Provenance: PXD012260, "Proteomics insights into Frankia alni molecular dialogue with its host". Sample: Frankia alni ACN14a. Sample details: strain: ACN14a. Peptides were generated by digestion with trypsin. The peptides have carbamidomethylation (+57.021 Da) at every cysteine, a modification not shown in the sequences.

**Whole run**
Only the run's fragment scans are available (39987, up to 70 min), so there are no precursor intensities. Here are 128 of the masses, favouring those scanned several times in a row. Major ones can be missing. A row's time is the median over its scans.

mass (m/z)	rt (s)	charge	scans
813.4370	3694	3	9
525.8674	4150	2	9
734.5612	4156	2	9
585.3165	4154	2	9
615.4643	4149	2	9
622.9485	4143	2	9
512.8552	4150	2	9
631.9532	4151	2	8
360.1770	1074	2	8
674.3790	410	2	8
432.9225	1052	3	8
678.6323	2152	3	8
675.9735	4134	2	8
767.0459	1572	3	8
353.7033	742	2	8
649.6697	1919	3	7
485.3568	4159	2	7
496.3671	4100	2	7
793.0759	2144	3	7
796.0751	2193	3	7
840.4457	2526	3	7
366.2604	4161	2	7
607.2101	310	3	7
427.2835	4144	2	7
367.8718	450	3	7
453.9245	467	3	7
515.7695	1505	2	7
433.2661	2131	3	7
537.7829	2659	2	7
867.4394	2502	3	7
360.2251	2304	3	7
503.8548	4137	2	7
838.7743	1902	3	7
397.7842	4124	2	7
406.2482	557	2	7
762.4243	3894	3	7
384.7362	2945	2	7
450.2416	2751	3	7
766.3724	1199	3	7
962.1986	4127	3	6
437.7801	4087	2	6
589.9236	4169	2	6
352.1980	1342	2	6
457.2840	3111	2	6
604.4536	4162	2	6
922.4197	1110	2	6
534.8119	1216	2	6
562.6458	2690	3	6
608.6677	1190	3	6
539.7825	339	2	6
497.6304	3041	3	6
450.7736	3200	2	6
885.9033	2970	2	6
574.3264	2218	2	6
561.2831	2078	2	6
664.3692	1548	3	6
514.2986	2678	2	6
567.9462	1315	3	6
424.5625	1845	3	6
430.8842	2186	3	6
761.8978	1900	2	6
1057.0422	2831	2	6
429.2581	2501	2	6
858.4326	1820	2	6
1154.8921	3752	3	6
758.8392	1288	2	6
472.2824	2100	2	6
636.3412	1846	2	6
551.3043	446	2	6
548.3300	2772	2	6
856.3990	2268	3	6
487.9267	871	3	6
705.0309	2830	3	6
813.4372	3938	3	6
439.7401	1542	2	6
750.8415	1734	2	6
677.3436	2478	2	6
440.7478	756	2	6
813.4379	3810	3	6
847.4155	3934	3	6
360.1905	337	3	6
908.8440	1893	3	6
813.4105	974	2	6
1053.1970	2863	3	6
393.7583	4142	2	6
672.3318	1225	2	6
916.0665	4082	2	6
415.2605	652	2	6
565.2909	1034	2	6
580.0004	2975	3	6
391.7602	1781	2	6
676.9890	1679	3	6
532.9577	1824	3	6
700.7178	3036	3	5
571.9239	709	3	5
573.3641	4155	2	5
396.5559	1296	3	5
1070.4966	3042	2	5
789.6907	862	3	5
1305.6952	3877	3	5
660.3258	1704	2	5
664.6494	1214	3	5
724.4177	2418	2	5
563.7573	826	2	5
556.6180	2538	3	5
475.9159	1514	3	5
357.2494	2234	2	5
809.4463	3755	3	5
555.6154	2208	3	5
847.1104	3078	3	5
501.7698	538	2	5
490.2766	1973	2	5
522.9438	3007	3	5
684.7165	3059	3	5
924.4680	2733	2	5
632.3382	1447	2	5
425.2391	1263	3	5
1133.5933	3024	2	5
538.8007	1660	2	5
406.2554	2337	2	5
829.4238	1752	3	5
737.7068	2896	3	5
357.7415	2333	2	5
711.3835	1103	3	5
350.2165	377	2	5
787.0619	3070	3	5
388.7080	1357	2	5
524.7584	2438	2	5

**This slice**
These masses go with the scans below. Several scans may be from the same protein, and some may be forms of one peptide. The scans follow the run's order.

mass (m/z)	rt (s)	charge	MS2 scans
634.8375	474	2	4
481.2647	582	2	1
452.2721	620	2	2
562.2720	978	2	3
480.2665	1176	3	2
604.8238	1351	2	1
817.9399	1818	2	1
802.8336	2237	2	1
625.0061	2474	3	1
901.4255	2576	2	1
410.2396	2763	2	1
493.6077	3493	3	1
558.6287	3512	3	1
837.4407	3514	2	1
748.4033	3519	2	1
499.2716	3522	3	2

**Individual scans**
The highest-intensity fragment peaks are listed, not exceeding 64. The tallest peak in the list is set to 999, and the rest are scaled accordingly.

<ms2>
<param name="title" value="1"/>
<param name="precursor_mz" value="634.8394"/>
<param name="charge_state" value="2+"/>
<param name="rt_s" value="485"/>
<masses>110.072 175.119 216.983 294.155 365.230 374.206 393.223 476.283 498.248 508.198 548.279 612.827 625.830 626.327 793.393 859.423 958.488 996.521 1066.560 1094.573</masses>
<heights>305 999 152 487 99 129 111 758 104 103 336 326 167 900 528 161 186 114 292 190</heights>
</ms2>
Proposed sequence: VGHVERDTTVR (confidence 99%)
Source protein: ATP/GTP-binding protein (FRAAL6225, Q0RCH6)
Marked peaks:
- y1, 175.12
- y4, 476.28
- y6^2, 374.21
- b3, 294.16
- b4, 393.22
- b7, 793.39
- b9^2, 498.25
- y7-NH3, 859.42
- y8-NH3, 958.49
- y9-NH3^2, 548.28
- a4, 365.23
- prec-H2O^2, 625.83
- prec-NH3^2, 626.33
- Imm-H, 110.07

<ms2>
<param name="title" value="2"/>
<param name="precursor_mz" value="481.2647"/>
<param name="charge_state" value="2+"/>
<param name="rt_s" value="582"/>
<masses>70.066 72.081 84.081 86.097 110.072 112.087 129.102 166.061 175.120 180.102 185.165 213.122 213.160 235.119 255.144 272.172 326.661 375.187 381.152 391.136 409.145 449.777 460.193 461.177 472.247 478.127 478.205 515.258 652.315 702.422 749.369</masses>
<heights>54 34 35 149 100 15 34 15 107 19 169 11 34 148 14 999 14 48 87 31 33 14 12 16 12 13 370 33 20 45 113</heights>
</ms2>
Proposed sequence: IVPHQDPR (confidence 99%)
Source protein: Cytosolic nonspecific dipeptidase (Glutamate carboxypeptidase-like protein 1) (FRAAL3240, Q0RKS1)
Marked peaks:
- y1, 175.12
- y2, 272.17
- y4, 515.26
- y5, 652.32
- y5^2, 326.66
- y6, 749.37
- y6^2, 375.19
- b2, 213.16
- y2-NH3, 255.14
- a2, 185.17
- PH internal, 235.12
- HQD internal, 381.15
- PHQD internal, 478.21
- Imm-P, 70.07
- Imm-V, 72.08
- Imm-L/I, 86.10
- Imm-H, 110.07
- Imm-R-NH3, 112.09

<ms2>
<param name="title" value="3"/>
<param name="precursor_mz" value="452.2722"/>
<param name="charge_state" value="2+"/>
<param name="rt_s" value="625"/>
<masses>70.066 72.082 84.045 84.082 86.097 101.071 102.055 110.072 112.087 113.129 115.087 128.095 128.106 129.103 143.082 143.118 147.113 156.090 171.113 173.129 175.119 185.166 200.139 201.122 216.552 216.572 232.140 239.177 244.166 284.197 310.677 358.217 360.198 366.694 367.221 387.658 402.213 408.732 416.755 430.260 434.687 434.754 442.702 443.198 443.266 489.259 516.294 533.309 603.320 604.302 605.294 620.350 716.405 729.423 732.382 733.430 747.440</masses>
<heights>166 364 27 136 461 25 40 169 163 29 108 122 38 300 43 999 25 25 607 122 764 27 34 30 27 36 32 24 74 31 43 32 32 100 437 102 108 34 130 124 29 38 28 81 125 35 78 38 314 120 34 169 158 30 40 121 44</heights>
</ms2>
Proposed sequence: AVLSTTRR (confidence 99%)
Source protein: ATP/GTP-binding protein (FRAAL6225, Q0RCH6)
Marked peaks:
- y1, 175.12
- y4, 533.31
- y5, 620.35
- y5^2, 310.68
- y6, 733.43
- y6^2, 367.22
- y7^2, 416.76
- b2, 171.11
- b3, 284.20
- b7, 729.42
- y4-NH3, 516.29
- y5-NH3, 603.32
- y6-NH3, 716.41
- y6-H2O^2, 358.22
- a2, 143.12
- prec-H2O^2, 443.27
- LS-CO internal, 173.13
- LS internal, 201.12
- Imm-V, 72.08
- Imm-L/I, 86.10
- Imm-R-NH3, 112.09

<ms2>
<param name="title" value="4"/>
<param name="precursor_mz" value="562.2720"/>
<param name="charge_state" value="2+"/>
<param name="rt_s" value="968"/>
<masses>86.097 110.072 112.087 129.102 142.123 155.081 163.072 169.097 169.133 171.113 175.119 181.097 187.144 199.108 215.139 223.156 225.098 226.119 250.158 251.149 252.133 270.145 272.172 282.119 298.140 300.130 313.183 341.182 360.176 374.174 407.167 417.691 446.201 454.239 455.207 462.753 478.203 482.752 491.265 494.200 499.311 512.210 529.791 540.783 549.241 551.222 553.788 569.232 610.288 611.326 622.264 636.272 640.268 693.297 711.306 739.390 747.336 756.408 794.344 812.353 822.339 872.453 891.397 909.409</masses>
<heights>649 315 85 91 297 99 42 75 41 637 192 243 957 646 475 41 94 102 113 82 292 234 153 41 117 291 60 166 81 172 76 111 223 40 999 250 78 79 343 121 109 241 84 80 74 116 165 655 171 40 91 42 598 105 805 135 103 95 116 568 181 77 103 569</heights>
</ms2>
Proposed sequence: ITPTAAGPDHSG (confidence 99%)
Source protein: ATP/GTP-binding protein (FRAAL6225, Q0RCH6)
Marked peaks:
- y2, 163.07
- y3, 300.13
- y5, 512.21
- y6, 569.23
- y7, 640.27
- y8, 711.31
- y9, 812.35
- y10, 909.41
- y10^2, 455.21
- b2, 215.14
- y3-H2O, 282.12
- y5-H2O, 494.20
- y6-H2O, 551.22
- y7-H2O, 622.26
- y8-H2O, 693.30
- y9-H2O, 794.34
- y10-H2O, 891.40
- y10-H2O^2, 446.20
- a2, 187.14
- GP internal, 155.08
- TP-CO internal, 171.11
- TP-H2O internal, 181.10
- TP internal, 199.11
- HS internal, 225.10
- AGP internal, 226.12
- PTA-H2O internal, 252.13
- PTA internal, 270.15
- PTAA internal, 341.18
- GPDH internal, 407.17
- Imm-L/I, 86.10
- Imm-H, 110.07

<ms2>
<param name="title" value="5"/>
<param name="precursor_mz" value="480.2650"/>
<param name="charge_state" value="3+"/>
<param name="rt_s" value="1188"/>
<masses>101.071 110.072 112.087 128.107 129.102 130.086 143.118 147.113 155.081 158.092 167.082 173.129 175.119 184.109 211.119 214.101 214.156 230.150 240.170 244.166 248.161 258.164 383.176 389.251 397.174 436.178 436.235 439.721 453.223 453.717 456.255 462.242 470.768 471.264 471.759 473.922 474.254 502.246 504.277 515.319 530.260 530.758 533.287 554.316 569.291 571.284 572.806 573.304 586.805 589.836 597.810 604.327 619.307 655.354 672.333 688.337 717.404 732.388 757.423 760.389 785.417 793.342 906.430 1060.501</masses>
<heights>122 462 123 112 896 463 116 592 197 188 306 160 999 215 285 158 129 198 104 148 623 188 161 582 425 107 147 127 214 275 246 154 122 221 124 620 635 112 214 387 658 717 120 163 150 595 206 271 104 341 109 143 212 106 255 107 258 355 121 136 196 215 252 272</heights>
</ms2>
Proposed sequence: QMAHRGELPGITK isolated at M+1 (confidence 90%)
Source protein: Small ribosomal subunit protein uS14 (rpsZ, Q0RRQ8)
Marked peaks:
- y1, 147.11
- y2, 248.16
- y5, 515.32
- y5^2, 258.16
- y10^2, 554.32
- y11^2, 589.84
- y12^2, 655.35
- y1-H2O, 129.10
- y1-NH3, 130.09
- y2-H2O, 230.15
- b7-NH3, 793.34
- b7-NH3^2, 397.17
- b8-NH3, 906.43
- b8-H2O^2, 453.22
- b8-NH3^2, 453.72
- b9-NH3^2, 502.25
- b10-NH3, 1060.50
- b10-H2O^2, 530.26
- b10-NH3^2, 530.76
- b11-H2O^2, 586.81
- a1, 101.07
- prec-H2O^3, 473.92
- prec-NH3^3, 474.25
- PG internal, 155.08
- RGEL internal, 456.26
- Imm-H, 110.07
- Imm-R-NH3, 112.09

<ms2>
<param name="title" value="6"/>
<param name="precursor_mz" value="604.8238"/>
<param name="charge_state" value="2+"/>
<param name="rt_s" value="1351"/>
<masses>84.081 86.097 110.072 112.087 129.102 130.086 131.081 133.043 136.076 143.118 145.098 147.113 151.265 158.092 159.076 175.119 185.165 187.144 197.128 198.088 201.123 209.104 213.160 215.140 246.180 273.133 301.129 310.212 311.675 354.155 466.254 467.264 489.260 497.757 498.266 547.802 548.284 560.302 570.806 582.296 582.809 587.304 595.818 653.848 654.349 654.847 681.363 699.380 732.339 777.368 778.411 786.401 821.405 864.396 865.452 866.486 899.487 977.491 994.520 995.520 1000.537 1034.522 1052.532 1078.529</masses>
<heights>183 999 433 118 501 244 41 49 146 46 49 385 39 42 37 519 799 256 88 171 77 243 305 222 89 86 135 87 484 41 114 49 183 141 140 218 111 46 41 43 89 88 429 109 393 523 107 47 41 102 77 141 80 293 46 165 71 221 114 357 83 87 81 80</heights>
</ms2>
Proposed sequence: LTISGDRYAGR (confidence 99%)
Source protein: Cytosolic nonspecific dipeptidase (Glutamate carboxypeptidase-like protein 1) (FRAAL3240, Q0RKS1)
Marked peaks:
- y1, 175.12
- y5^2, 311.68
- y9, 994.52
- y9^2, 497.76
- y10^2, 548.28
- b2, 215.14
- b6, 587.30
- b9, 977.49
- b9^2, 489.26
- b10, 1034.52
- y1-NH3, 158.09
- y7-NH3, 777.37
- y8-NH3, 864.40
- y10-NH3, 1078.53
- b2-H2O, 197.13
- b3-H2O, 310.21
- a2, 187.14
- prec-H2O^2, 595.82
- Imm-L/I, 86.10
- Imm-R-NH3, 112.09
- Imm-Y, 136.08

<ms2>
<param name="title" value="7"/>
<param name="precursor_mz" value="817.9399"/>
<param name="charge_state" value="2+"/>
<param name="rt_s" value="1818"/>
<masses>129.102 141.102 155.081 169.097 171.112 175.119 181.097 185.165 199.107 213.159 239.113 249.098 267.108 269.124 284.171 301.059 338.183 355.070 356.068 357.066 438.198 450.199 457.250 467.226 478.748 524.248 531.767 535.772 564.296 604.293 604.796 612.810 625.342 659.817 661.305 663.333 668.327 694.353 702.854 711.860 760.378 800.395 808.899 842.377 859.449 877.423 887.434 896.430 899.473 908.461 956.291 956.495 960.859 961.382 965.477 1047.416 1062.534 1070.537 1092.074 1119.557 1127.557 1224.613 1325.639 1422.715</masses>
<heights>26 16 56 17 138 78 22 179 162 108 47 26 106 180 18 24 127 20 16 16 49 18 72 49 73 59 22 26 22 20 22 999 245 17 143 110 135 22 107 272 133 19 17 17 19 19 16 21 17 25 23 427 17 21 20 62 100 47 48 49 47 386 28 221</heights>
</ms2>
Proposed sequence: IVPTPGNPVVHGEYR (confidence 99%)
Source protein: Cytosolic nonspecific dipeptidase (Glutamate carboxypeptidase-like protein 1) (FRAAL3240, Q0RKS1)
Marked peaks:
- y1, 175.12
- y2, 338.18
- y3, 467.23
- y4, 524.25
- y5, 661.31
- y6, 760.38
- y7, 859.45
- y8, 956.50
- y8^2, 478.75
- y9, 1070.54
- y9^2, 535.77
- y10, 1127.56
- y11, 1224.61
- y11^2, 612.81
- y12^2, 663.33
- y13, 1422.72
- y13^2, 711.86
- b2, 213.16
- y3-NH3, 450.20
- y11-NH3^2, 604.29
- y13-H2O^2, 702.85
- a2, 185.17
- PG internal, 155.08
- PT-CO internal, 171.11
- PT-H2O internal, 181.10
- PT internal, 199.11
- PGN internal, 269.12
- y11-NH3^2+i, 604.80

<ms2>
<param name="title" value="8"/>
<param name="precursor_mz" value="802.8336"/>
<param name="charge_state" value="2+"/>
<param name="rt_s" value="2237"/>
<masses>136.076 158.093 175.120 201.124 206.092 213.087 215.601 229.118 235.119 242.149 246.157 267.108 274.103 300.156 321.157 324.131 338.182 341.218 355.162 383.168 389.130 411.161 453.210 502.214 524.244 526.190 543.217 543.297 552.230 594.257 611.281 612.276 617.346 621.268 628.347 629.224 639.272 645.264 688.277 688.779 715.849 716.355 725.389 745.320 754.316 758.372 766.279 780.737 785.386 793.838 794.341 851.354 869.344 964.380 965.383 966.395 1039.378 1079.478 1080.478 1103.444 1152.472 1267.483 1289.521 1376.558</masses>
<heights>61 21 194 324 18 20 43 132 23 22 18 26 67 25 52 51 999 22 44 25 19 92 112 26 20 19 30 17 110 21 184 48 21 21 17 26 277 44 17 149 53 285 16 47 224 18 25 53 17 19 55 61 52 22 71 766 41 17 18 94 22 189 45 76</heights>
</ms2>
Proposed sequence: DISGEHPDWDDYR (confidence 99%)
Source protein: ATP/GTP-binding protein (FRAAL6225, Q0RCH6)
Marked peaks:
- y1, 175.12
- y2, 338.18
- y3, 453.21
- y5, 754.32
- y6, 869.34
- y7, 966.40
- y8, 1103.44
- y8^2, 552.23
- y10, 1289.52
- y10^2, 645.26
- y11, 1376.56
- y11^2, 688.78
- y12^2, 745.32
- b2, 229.12
- b5, 502.21
- b6, 639.27
- b8, 851.35
- b11, 1267.48
- y1-NH3, 158.09
- y2-NH3, 321.16
- b4-H2O, 355.16
- b6-H2O, 621.27
- a2, 201.12
- a6, 611.28
- prec-H2O^2, 793.84
- PD internal, 213.09
- HP internal, 235.12
- EH internal, 267.11
- SGE internal, 274.10
- GEH internal, 324.13
- SGEH internal, 411.16
- PDWDD internal, 629.22
- Imm-Y, 136.08

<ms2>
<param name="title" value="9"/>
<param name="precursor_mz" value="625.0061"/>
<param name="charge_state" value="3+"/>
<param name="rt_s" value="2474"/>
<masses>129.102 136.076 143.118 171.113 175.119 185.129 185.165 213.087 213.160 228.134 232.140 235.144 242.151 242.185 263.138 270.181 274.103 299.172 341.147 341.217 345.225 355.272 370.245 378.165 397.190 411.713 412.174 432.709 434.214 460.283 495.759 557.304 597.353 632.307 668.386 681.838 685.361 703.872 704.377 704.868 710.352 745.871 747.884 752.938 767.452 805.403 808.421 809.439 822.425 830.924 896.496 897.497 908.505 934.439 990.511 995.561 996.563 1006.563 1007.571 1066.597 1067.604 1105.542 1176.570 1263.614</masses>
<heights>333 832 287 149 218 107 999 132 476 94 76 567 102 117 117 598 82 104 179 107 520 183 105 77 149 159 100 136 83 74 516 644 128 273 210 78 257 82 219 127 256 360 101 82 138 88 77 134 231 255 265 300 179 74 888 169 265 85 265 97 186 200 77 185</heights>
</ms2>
Proposed sequence: LVGIAGVSADPAHQPDIGR (confidence 90%)
Source protein: Cytosolic nonspecific dipeptidase (Glutamate carboxypeptidase-like protein 1) (FRAAL3240, Q0RKS1)
Marked peaks:
- y1, 175.12
- y2, 232.14
- y3, 345.23
- y5, 557.30
- y6, 685.36
- y7, 822.43
- y7^2, 411.71
- y9, 990.51
- y9^2, 495.76
- y10, 1105.54
- y11, 1176.57
- y12, 1263.61
- y12^2, 632.31
- y13^2, 681.84
- y14^2, 710.35
- y15^2, 745.87
- y17^2, 830.92
- b2, 213.16
- b3, 270.18
- y7-NH3, 805.40
- a2, 185.17
- a3, 242.19
- GI-CO internal, 143.12
- GI internal, 171.11
- IA internal, 185.13
- DP internal, 213.09
- AGV internal, 228.13
- GIA internal, 242.15
- SAD internal, 274.10
- GIAG internal, 299.17
- QPD internal, 341.15
- VGIA internal, 341.22
- PAHQ internal, 434.21
Further peaks fit a co-eluting peptide: VYDSPDQAVEVAHTALR/3 at m/z 624.32, with b2 263.14, b3 378.17, y6 668.39, y7 767.45, y8 896.50, y9 995.56, y10 1066.60

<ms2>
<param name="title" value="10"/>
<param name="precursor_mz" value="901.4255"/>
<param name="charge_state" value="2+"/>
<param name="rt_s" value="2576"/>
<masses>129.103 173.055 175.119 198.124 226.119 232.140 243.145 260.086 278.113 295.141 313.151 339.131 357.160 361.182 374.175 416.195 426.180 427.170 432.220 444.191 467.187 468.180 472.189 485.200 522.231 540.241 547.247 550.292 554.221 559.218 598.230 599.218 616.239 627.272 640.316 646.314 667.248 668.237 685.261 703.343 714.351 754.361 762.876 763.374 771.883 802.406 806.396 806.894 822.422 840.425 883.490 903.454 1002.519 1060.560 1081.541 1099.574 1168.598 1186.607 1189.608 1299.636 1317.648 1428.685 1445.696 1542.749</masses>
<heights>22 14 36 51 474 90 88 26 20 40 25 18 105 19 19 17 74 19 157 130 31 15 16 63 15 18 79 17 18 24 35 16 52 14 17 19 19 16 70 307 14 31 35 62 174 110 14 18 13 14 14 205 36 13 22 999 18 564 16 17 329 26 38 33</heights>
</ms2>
Proposed sequence: DGSPQMSPVTVGVDAEGR (confidence 99%)
Source protein: ATP/GTP-binding protein (FRAAL6225, Q0RCH6)
Marked peaks:
- y1, 175.12
- y2, 232.14
- y3, 361.18
- y4, 432.22
- y5, 547.25
- y6, 646.31
- y7, 703.34
- y8, 802.41
- y9, 903.45
- y10, 1002.52
- y11, 1099.57
- y11^2, 550.29
- y12, 1186.61
- y13, 1317.65
- y14, 1445.70
- y15, 1542.75
- y15^2, 771.88
- b2, 173.06
- b3, 260.09
- b5, 485.20
- b6, 616.24
- y12-H2O, 1168.60
- y13-H2O, 1299.64
- y14-NH3, 1428.69
- y14-H2O^2, 714.35
- y15-H2O^2, 762.88
- y15-NH3^2, 763.37
- y16-H2O^2, 806.40
- b4-H2O, 339.13
- b5-H2O, 467.19
- b6-H2O, 598.23
- b6-NH3, 599.22
- b7-H2O, 685.26
- PQ-CO internal, 198.12
- PQ internal, 226.12
- SPQ-H2O internal, 295.14
- SPQ internal, 313.15
- PQM internal, 357.16
- SPQM internal, 444.19
- PQMSPV internal, 640.32
- y16-H2O^2+i, 806.89

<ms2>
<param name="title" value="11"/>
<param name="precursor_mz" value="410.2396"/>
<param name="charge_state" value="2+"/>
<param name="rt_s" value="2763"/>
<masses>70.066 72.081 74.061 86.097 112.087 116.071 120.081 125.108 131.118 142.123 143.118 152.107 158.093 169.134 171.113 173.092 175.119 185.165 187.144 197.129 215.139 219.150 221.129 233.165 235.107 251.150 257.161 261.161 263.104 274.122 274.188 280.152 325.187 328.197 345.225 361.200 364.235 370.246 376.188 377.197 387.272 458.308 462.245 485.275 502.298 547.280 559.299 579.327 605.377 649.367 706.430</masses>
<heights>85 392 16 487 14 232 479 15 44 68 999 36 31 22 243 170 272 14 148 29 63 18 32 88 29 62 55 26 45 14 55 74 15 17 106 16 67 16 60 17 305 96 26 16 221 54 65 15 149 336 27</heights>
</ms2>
Proposed sequence: AVFDLVR (confidence 99%)
Source protein: Cytosolic nonspecific dipeptidase (Glutamate carboxypeptidase-like protein 1) (FRAAL3240, Q0RKS1)
Marked peaks:
- y1, 175.12
- y2, 274.19
- y3, 387.27
- y4, 502.30
- y5, 649.37
- y5^2, 325.19
- b2, 171.11
- y1-NH3, 158.09
- y2-NH3, 257.16
- y3-NH3, 370.25
- y4-NH3, 485.28
- a2, 143.12
- FD-CO internal, 235.11
- FD internal, 263.10
- FDL internal, 376.19
- Imm-V, 72.08
- Imm-L/I, 86.10
- Imm-R-NH3, 112.09
- Imm-F, 120.08

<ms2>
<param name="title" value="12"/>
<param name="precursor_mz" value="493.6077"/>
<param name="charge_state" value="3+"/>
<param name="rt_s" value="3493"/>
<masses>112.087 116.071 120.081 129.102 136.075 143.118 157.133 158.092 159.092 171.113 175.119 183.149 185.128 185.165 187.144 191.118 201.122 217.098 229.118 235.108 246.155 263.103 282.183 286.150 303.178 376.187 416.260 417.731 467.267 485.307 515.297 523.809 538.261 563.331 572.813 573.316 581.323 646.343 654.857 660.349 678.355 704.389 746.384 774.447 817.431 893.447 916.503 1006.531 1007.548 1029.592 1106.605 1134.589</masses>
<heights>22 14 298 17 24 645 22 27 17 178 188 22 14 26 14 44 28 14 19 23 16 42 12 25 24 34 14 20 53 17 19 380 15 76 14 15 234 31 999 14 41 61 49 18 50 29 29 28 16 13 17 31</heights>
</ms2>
Compared with scan 11, the neutral mass is about 659.34 Da heavier. The peaks in common include that scan's b2 and y1. Shifted by that mass, divided by the ion's charge: that scan's y5^2 to 654.86 (y10^2 here).
Proposed sequence: AVFDLVRDFIQR (confidence 99%)
Source protein: Cytosolic nonspecific dipeptidase (Glutamate carboxypeptidase-like protein 1) (FRAAL3240, Q0RKS1)
Marked peaks:
- y1, 175.12
- y2, 303.18
- y3, 416.26
- y4, 563.33
- y5, 678.36
- y6^2, 417.73
- y7^2, 467.27
- y8^2, 523.81
- y9^2, 581.32
- y10^2, 654.86
- y11^2, 704.39
- b2, 171.11
- y1-NH3, 158.09
- y2-NH3, 286.15
- y5-H2O, 660.35
- y6-NH3, 817.43
- y8-NH3, 1029.59
- y8-NH3^2, 515.30
- y9-NH3^2, 572.81
- y10-NH3^2, 646.34
- a2, 143.12
- DL-CO internal, 201.12
- DL internal, 229.12
- FD-CO internal, 235.11
- FD internal, 263.10
- FDL internal, 376.19
- Imm-R-NH3, 112.09
- Imm-F, 120.08
- y9-NH3^2+i, 573.32

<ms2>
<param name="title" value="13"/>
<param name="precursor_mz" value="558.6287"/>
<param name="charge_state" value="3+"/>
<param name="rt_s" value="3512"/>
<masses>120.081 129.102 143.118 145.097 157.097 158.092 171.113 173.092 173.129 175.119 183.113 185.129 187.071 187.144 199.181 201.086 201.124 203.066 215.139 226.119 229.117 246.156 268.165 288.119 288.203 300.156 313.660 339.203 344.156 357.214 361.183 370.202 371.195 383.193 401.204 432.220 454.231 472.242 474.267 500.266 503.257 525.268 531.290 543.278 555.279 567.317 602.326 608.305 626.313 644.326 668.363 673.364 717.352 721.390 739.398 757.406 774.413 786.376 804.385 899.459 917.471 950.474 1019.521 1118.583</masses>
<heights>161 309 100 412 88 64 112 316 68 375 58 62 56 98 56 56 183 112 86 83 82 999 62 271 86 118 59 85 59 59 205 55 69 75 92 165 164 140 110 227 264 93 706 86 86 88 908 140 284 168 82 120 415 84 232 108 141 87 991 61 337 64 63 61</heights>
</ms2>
Proposed sequence: TADLAATLLSDAGLDAR (confidence 99%)
Source protein: Cytosolic nonspecific dipeptidase (Glutamate carboxypeptidase-like protein 1) (FRAAL3240, Q0RKS1)
Marked peaks:
- y1, 175.12
- y2, 246.16
- y3, 361.18
- y4, 474.27
- y5, 531.29
- y6, 602.33
- y7, 717.35
- y8, 804.39
- y9, 917.47
- b2, 173.09
- b3, 288.12
- b4, 401.20
- b5, 472.24
- b6, 543.28
- b7, 644.33
- b8, 757.41
- y1-NH3, 158.09
- y3-NH3, 344.16
- y8-H2O, 786.38
- y9-H2O, 899.46
- b4-H2O, 383.19
- b5-H2O, 454.23
- b6-H2O, 525.27
- b7-H2O, 626.31
- b8-H2O, 739.40
- a2, 145.10
- GL-CO internal, 143.12
- GL internal, 171.11
- LS-CO internal, 173.13
- LS-H2O internal, 183.11
- LA internal, 185.13
- AD internal, 187.07
- TL-CO internal, 187.14
- LS internal, 201.12
- SD internal, 203.07
- TL internal, 215.14
- DL internal, 229.12
- ADL internal, 300.16
- LAAT internal, 357.21
- ADLA internal, 371.20

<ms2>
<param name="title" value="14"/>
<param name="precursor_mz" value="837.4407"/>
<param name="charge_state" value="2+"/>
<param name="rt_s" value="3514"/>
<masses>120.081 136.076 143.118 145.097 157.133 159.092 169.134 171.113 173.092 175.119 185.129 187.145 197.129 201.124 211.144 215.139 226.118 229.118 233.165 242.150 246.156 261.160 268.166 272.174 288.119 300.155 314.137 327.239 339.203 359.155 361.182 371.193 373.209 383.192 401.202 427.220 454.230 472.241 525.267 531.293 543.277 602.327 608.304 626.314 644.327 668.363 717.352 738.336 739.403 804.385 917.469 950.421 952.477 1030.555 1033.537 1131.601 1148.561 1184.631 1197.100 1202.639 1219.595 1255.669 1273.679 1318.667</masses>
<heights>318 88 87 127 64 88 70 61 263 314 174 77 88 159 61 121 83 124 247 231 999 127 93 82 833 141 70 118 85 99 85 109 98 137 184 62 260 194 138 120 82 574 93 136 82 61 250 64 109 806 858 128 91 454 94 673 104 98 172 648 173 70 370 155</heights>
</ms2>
Same neutral mass as scan 13, in a different charge state and at about the same time. Shared peaks include that scan's y1, y2, y3, y5, y6, y7, y8 and y9.
Proposed sequence: TADLAATLLSDAGLDAR (confidence 99%)
Source protein: Cytosolic nonspecific dipeptidase (Glutamate carboxypeptidase-like protein 1) (FRAAL3240, Q0RKS1)
Marked peaks:
- y1, 175.12
- y2, 246.16
- y3, 361.18
- y5, 531.29
- y6, 602.33
- y7, 717.35
- y8, 804.39
- y9, 917.47
- y10, 1030.56
- y11, 1131.60
- y12, 1202.64
- y13, 1273.68
- b2, 173.09
- b3, 288.12
- b4, 401.20
- b5, 472.24
- b6, 543.28
- b7, 644.33
- y12-H2O, 1184.63
- y13-H2O, 1255.67
- b4-H2O, 383.19
- b5-H2O, 454.23
- b6-H2O, 525.27
- b7-H2O, 626.31
- b8-H2O, 739.40
- a2, 145.10
- a4, 373.21
- GL-CO internal, 143.12
- LA-CO internal, 157.13
- GL internal, 171.11
- LA internal, 185.13
- TL-CO internal, 187.15
- TL-H2O internal, 197.13
- LS internal, 201.12
- TL internal, 215.14
- DL internal, 229.12
- AGL internal, 242.15
- ADL internal, 300.16
- ADLA internal, 371.19

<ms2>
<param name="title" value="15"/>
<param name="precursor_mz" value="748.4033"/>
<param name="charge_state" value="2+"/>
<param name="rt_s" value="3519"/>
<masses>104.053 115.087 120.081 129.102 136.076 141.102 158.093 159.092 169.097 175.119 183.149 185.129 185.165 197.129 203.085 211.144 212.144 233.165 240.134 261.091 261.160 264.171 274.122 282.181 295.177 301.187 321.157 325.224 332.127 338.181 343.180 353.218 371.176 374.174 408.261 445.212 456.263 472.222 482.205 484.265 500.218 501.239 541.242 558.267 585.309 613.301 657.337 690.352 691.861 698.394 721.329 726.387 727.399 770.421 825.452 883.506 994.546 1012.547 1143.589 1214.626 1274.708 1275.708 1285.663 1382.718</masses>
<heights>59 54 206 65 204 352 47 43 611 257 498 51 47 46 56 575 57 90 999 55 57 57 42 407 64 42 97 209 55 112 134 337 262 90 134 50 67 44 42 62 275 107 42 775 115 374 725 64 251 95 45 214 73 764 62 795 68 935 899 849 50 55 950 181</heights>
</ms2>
Proposed sequence: LPAAMELLVGYYR (confidence 99%)
Source protein: ATP/GTP-binding protein (FRAAL6225, Q0RCH6)
Marked peaks:
- y1, 175.12
- y2, 338.18
- y4, 558.27
- y5, 657.34
- y6, 770.42
- y7, 883.51
- y8, 1012.55
- y9, 1143.59
- y10, 1214.63
- y11, 1285.66
- y12, 1382.72
- y12^2, 691.86
- b2, 211.14
- b3, 282.18
- b4, 353.22
- b6, 613.30
- b7, 726.39
- y1-NH3, 158.09
- y2-NH3, 321.16
- y4-NH3, 541.24
- y8-H2O, 994.55
- b3-H2O, 264.17
- a2, 183.15
- a4, 325.22
- a6, 585.31
- a7, 698.39
- PA-CO internal, 141.10
- PA internal, 169.10
- AM internal, 203.09
- PAA internal, 240.13
- ME internal, 261.09
- AAM internal, 274.12
- AME internal, 332.13
- PAAM internal, 371.18
- MEL internal, 374.17
- AMEL internal, 445.21
- PAAME internal, 500.22
- Imm-M, 104.05
- Imm-Y, 136.08

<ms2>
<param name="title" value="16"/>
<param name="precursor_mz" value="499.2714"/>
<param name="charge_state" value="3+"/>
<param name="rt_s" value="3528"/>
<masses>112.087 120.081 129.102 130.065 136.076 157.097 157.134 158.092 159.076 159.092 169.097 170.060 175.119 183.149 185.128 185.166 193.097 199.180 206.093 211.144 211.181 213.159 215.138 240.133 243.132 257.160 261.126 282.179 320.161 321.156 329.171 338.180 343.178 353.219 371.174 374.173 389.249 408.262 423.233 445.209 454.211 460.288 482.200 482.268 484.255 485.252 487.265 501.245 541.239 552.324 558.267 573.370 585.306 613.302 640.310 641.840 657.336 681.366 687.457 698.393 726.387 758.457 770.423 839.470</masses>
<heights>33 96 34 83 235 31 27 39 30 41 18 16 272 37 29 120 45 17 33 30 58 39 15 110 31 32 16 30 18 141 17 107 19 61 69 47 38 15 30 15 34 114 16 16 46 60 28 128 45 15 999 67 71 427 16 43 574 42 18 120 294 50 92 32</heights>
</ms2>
The same neutral mass as scan 15, at another charge and at about the same time. Shared peaks include that scan's b4, b6, b7, y1, y2, y4, y5 and y6.
Proposed sequence: LPAAMELLVGYYR (confidence 99%)
Source protein: ATP/GTP-binding protein (FRAAL6225, Q0RCH6)
Marked peaks:
- y1, 175.12
- y2, 338.18
- y3, 501.25
- y4, 558.27
- y5, 657.34
- y5^2, 329.17
- y6, 770.42
- b2, 211.14
- b3, 282.18
- b4, 353.22
- b5, 484.26
- b6, 613.30
- b7, 726.39
- b8, 839.47
- y1-NH3, 158.09
- y2-NH3, 321.16
- y4-NH3, 541.24
- y5-NH3, 640.31
- a2, 183.15
- a6, 585.31
- a7, 698.39
- VG-CO internal, 129.10
- VG internal, 157.10
- PA internal, 169.10
- LV-CO internal, 185.17
- LV internal, 213.16
- EL-CO internal, 215.14
- PAA internal, 240.13
- EL internal, 243.13
- VGY internal, 320.16
- PAAM internal, 371.17
- MEL internal, 374.17
- AMEL internal, 445.21
- Imm-R-NH3, 112.09
- Imm-Y, 136.08

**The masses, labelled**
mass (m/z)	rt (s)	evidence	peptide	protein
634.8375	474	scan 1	VGHVERDTTVR	ATP/GTP-binding protein (Q0RCH6)
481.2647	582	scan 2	IVPHQDPR	Cytosolic nonspecific dipeptidase (Glutamate carboxypeptidase-like protein 1) (Q0RKS1)
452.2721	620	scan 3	AVLSTTRR	ATP/GTP-binding protein (Q0RCH6)
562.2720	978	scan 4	ITPTAAGPDHSG	ATP/GTP-binding protein (Q0RCH6)
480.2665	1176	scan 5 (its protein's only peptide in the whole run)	QMAHRGELPGITK isolated at M+1	rpsZ (rests on one peptide)
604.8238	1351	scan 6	LTISGDRYAGR	Cytosolic nonspecific dipeptidase (Glutamate carboxypeptidase-like protein 1) (Q0RKS1)
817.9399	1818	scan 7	IVPTPGNPVVHGEYR	Cytosolic nonspecific dipeptidase (Glutamate carboxypeptidase-like protein 1) (Q0RKS1)
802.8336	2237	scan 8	DISGEHPDWDDYR	ATP/GTP-binding protein (Q0RCH6)
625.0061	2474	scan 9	LVGIAGVSADPAHQPDIGR	Cytosolic nonspecific dipeptidase (Glutamate carboxypeptidase-like protein 1) (Q0RKS1)
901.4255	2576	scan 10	DGSPQMSPVTVGVDAEGR	ATP/GTP-binding protein (Q0RCH6)
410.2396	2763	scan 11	AVFDLVR	Cytosolic nonspecific dipeptidase (Glutamate carboxypeptidase-like protein 1) (Q0RKS1)
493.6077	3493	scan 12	AVFDLVRDFIQR	Cytosolic nonspecific dipeptidase (Glutamate carboxypeptidase-like protein 1) (Q0RKS1)
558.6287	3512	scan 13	TADLAATLLSDAGLDAR	Cytosolic nonspecific dipeptidase (Glutamate carboxypeptidase-like protein 1) (Q0RKS1)
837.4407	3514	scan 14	TADLAATLLSDAGLDAR	Cytosolic nonspecific dipeptidase (Glutamate carboxypeptidase-like protein 1) (Q0RKS1)
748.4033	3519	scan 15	LPAAMELLVGYYR	ATP/GTP-binding protein (Q0RCH6)
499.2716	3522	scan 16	LPAAMELLVGYYR	ATP/GTP-binding protein (Q0RCH6)

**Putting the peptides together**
- Scans 1, 3, 4, 8, 10, 15 and 16: 6 peptides of ATP/GTP-binding protein (FRAAL6225, Q0RCH6). These scans cover residues 16-41, 53-63, 87-112 and 125-136 of its 136 residues.
- Scans 2, 6, 7, 9, 11, 12, 13 and 14: 7 peptides of Cytosolic nonspecific dipeptidase (Glutamate carboxypeptidase-like protein 1) (FRAAL3240, Q0RKS1). These scans cover residues 26-76, 107-117 and 330-349 of its 458 residues.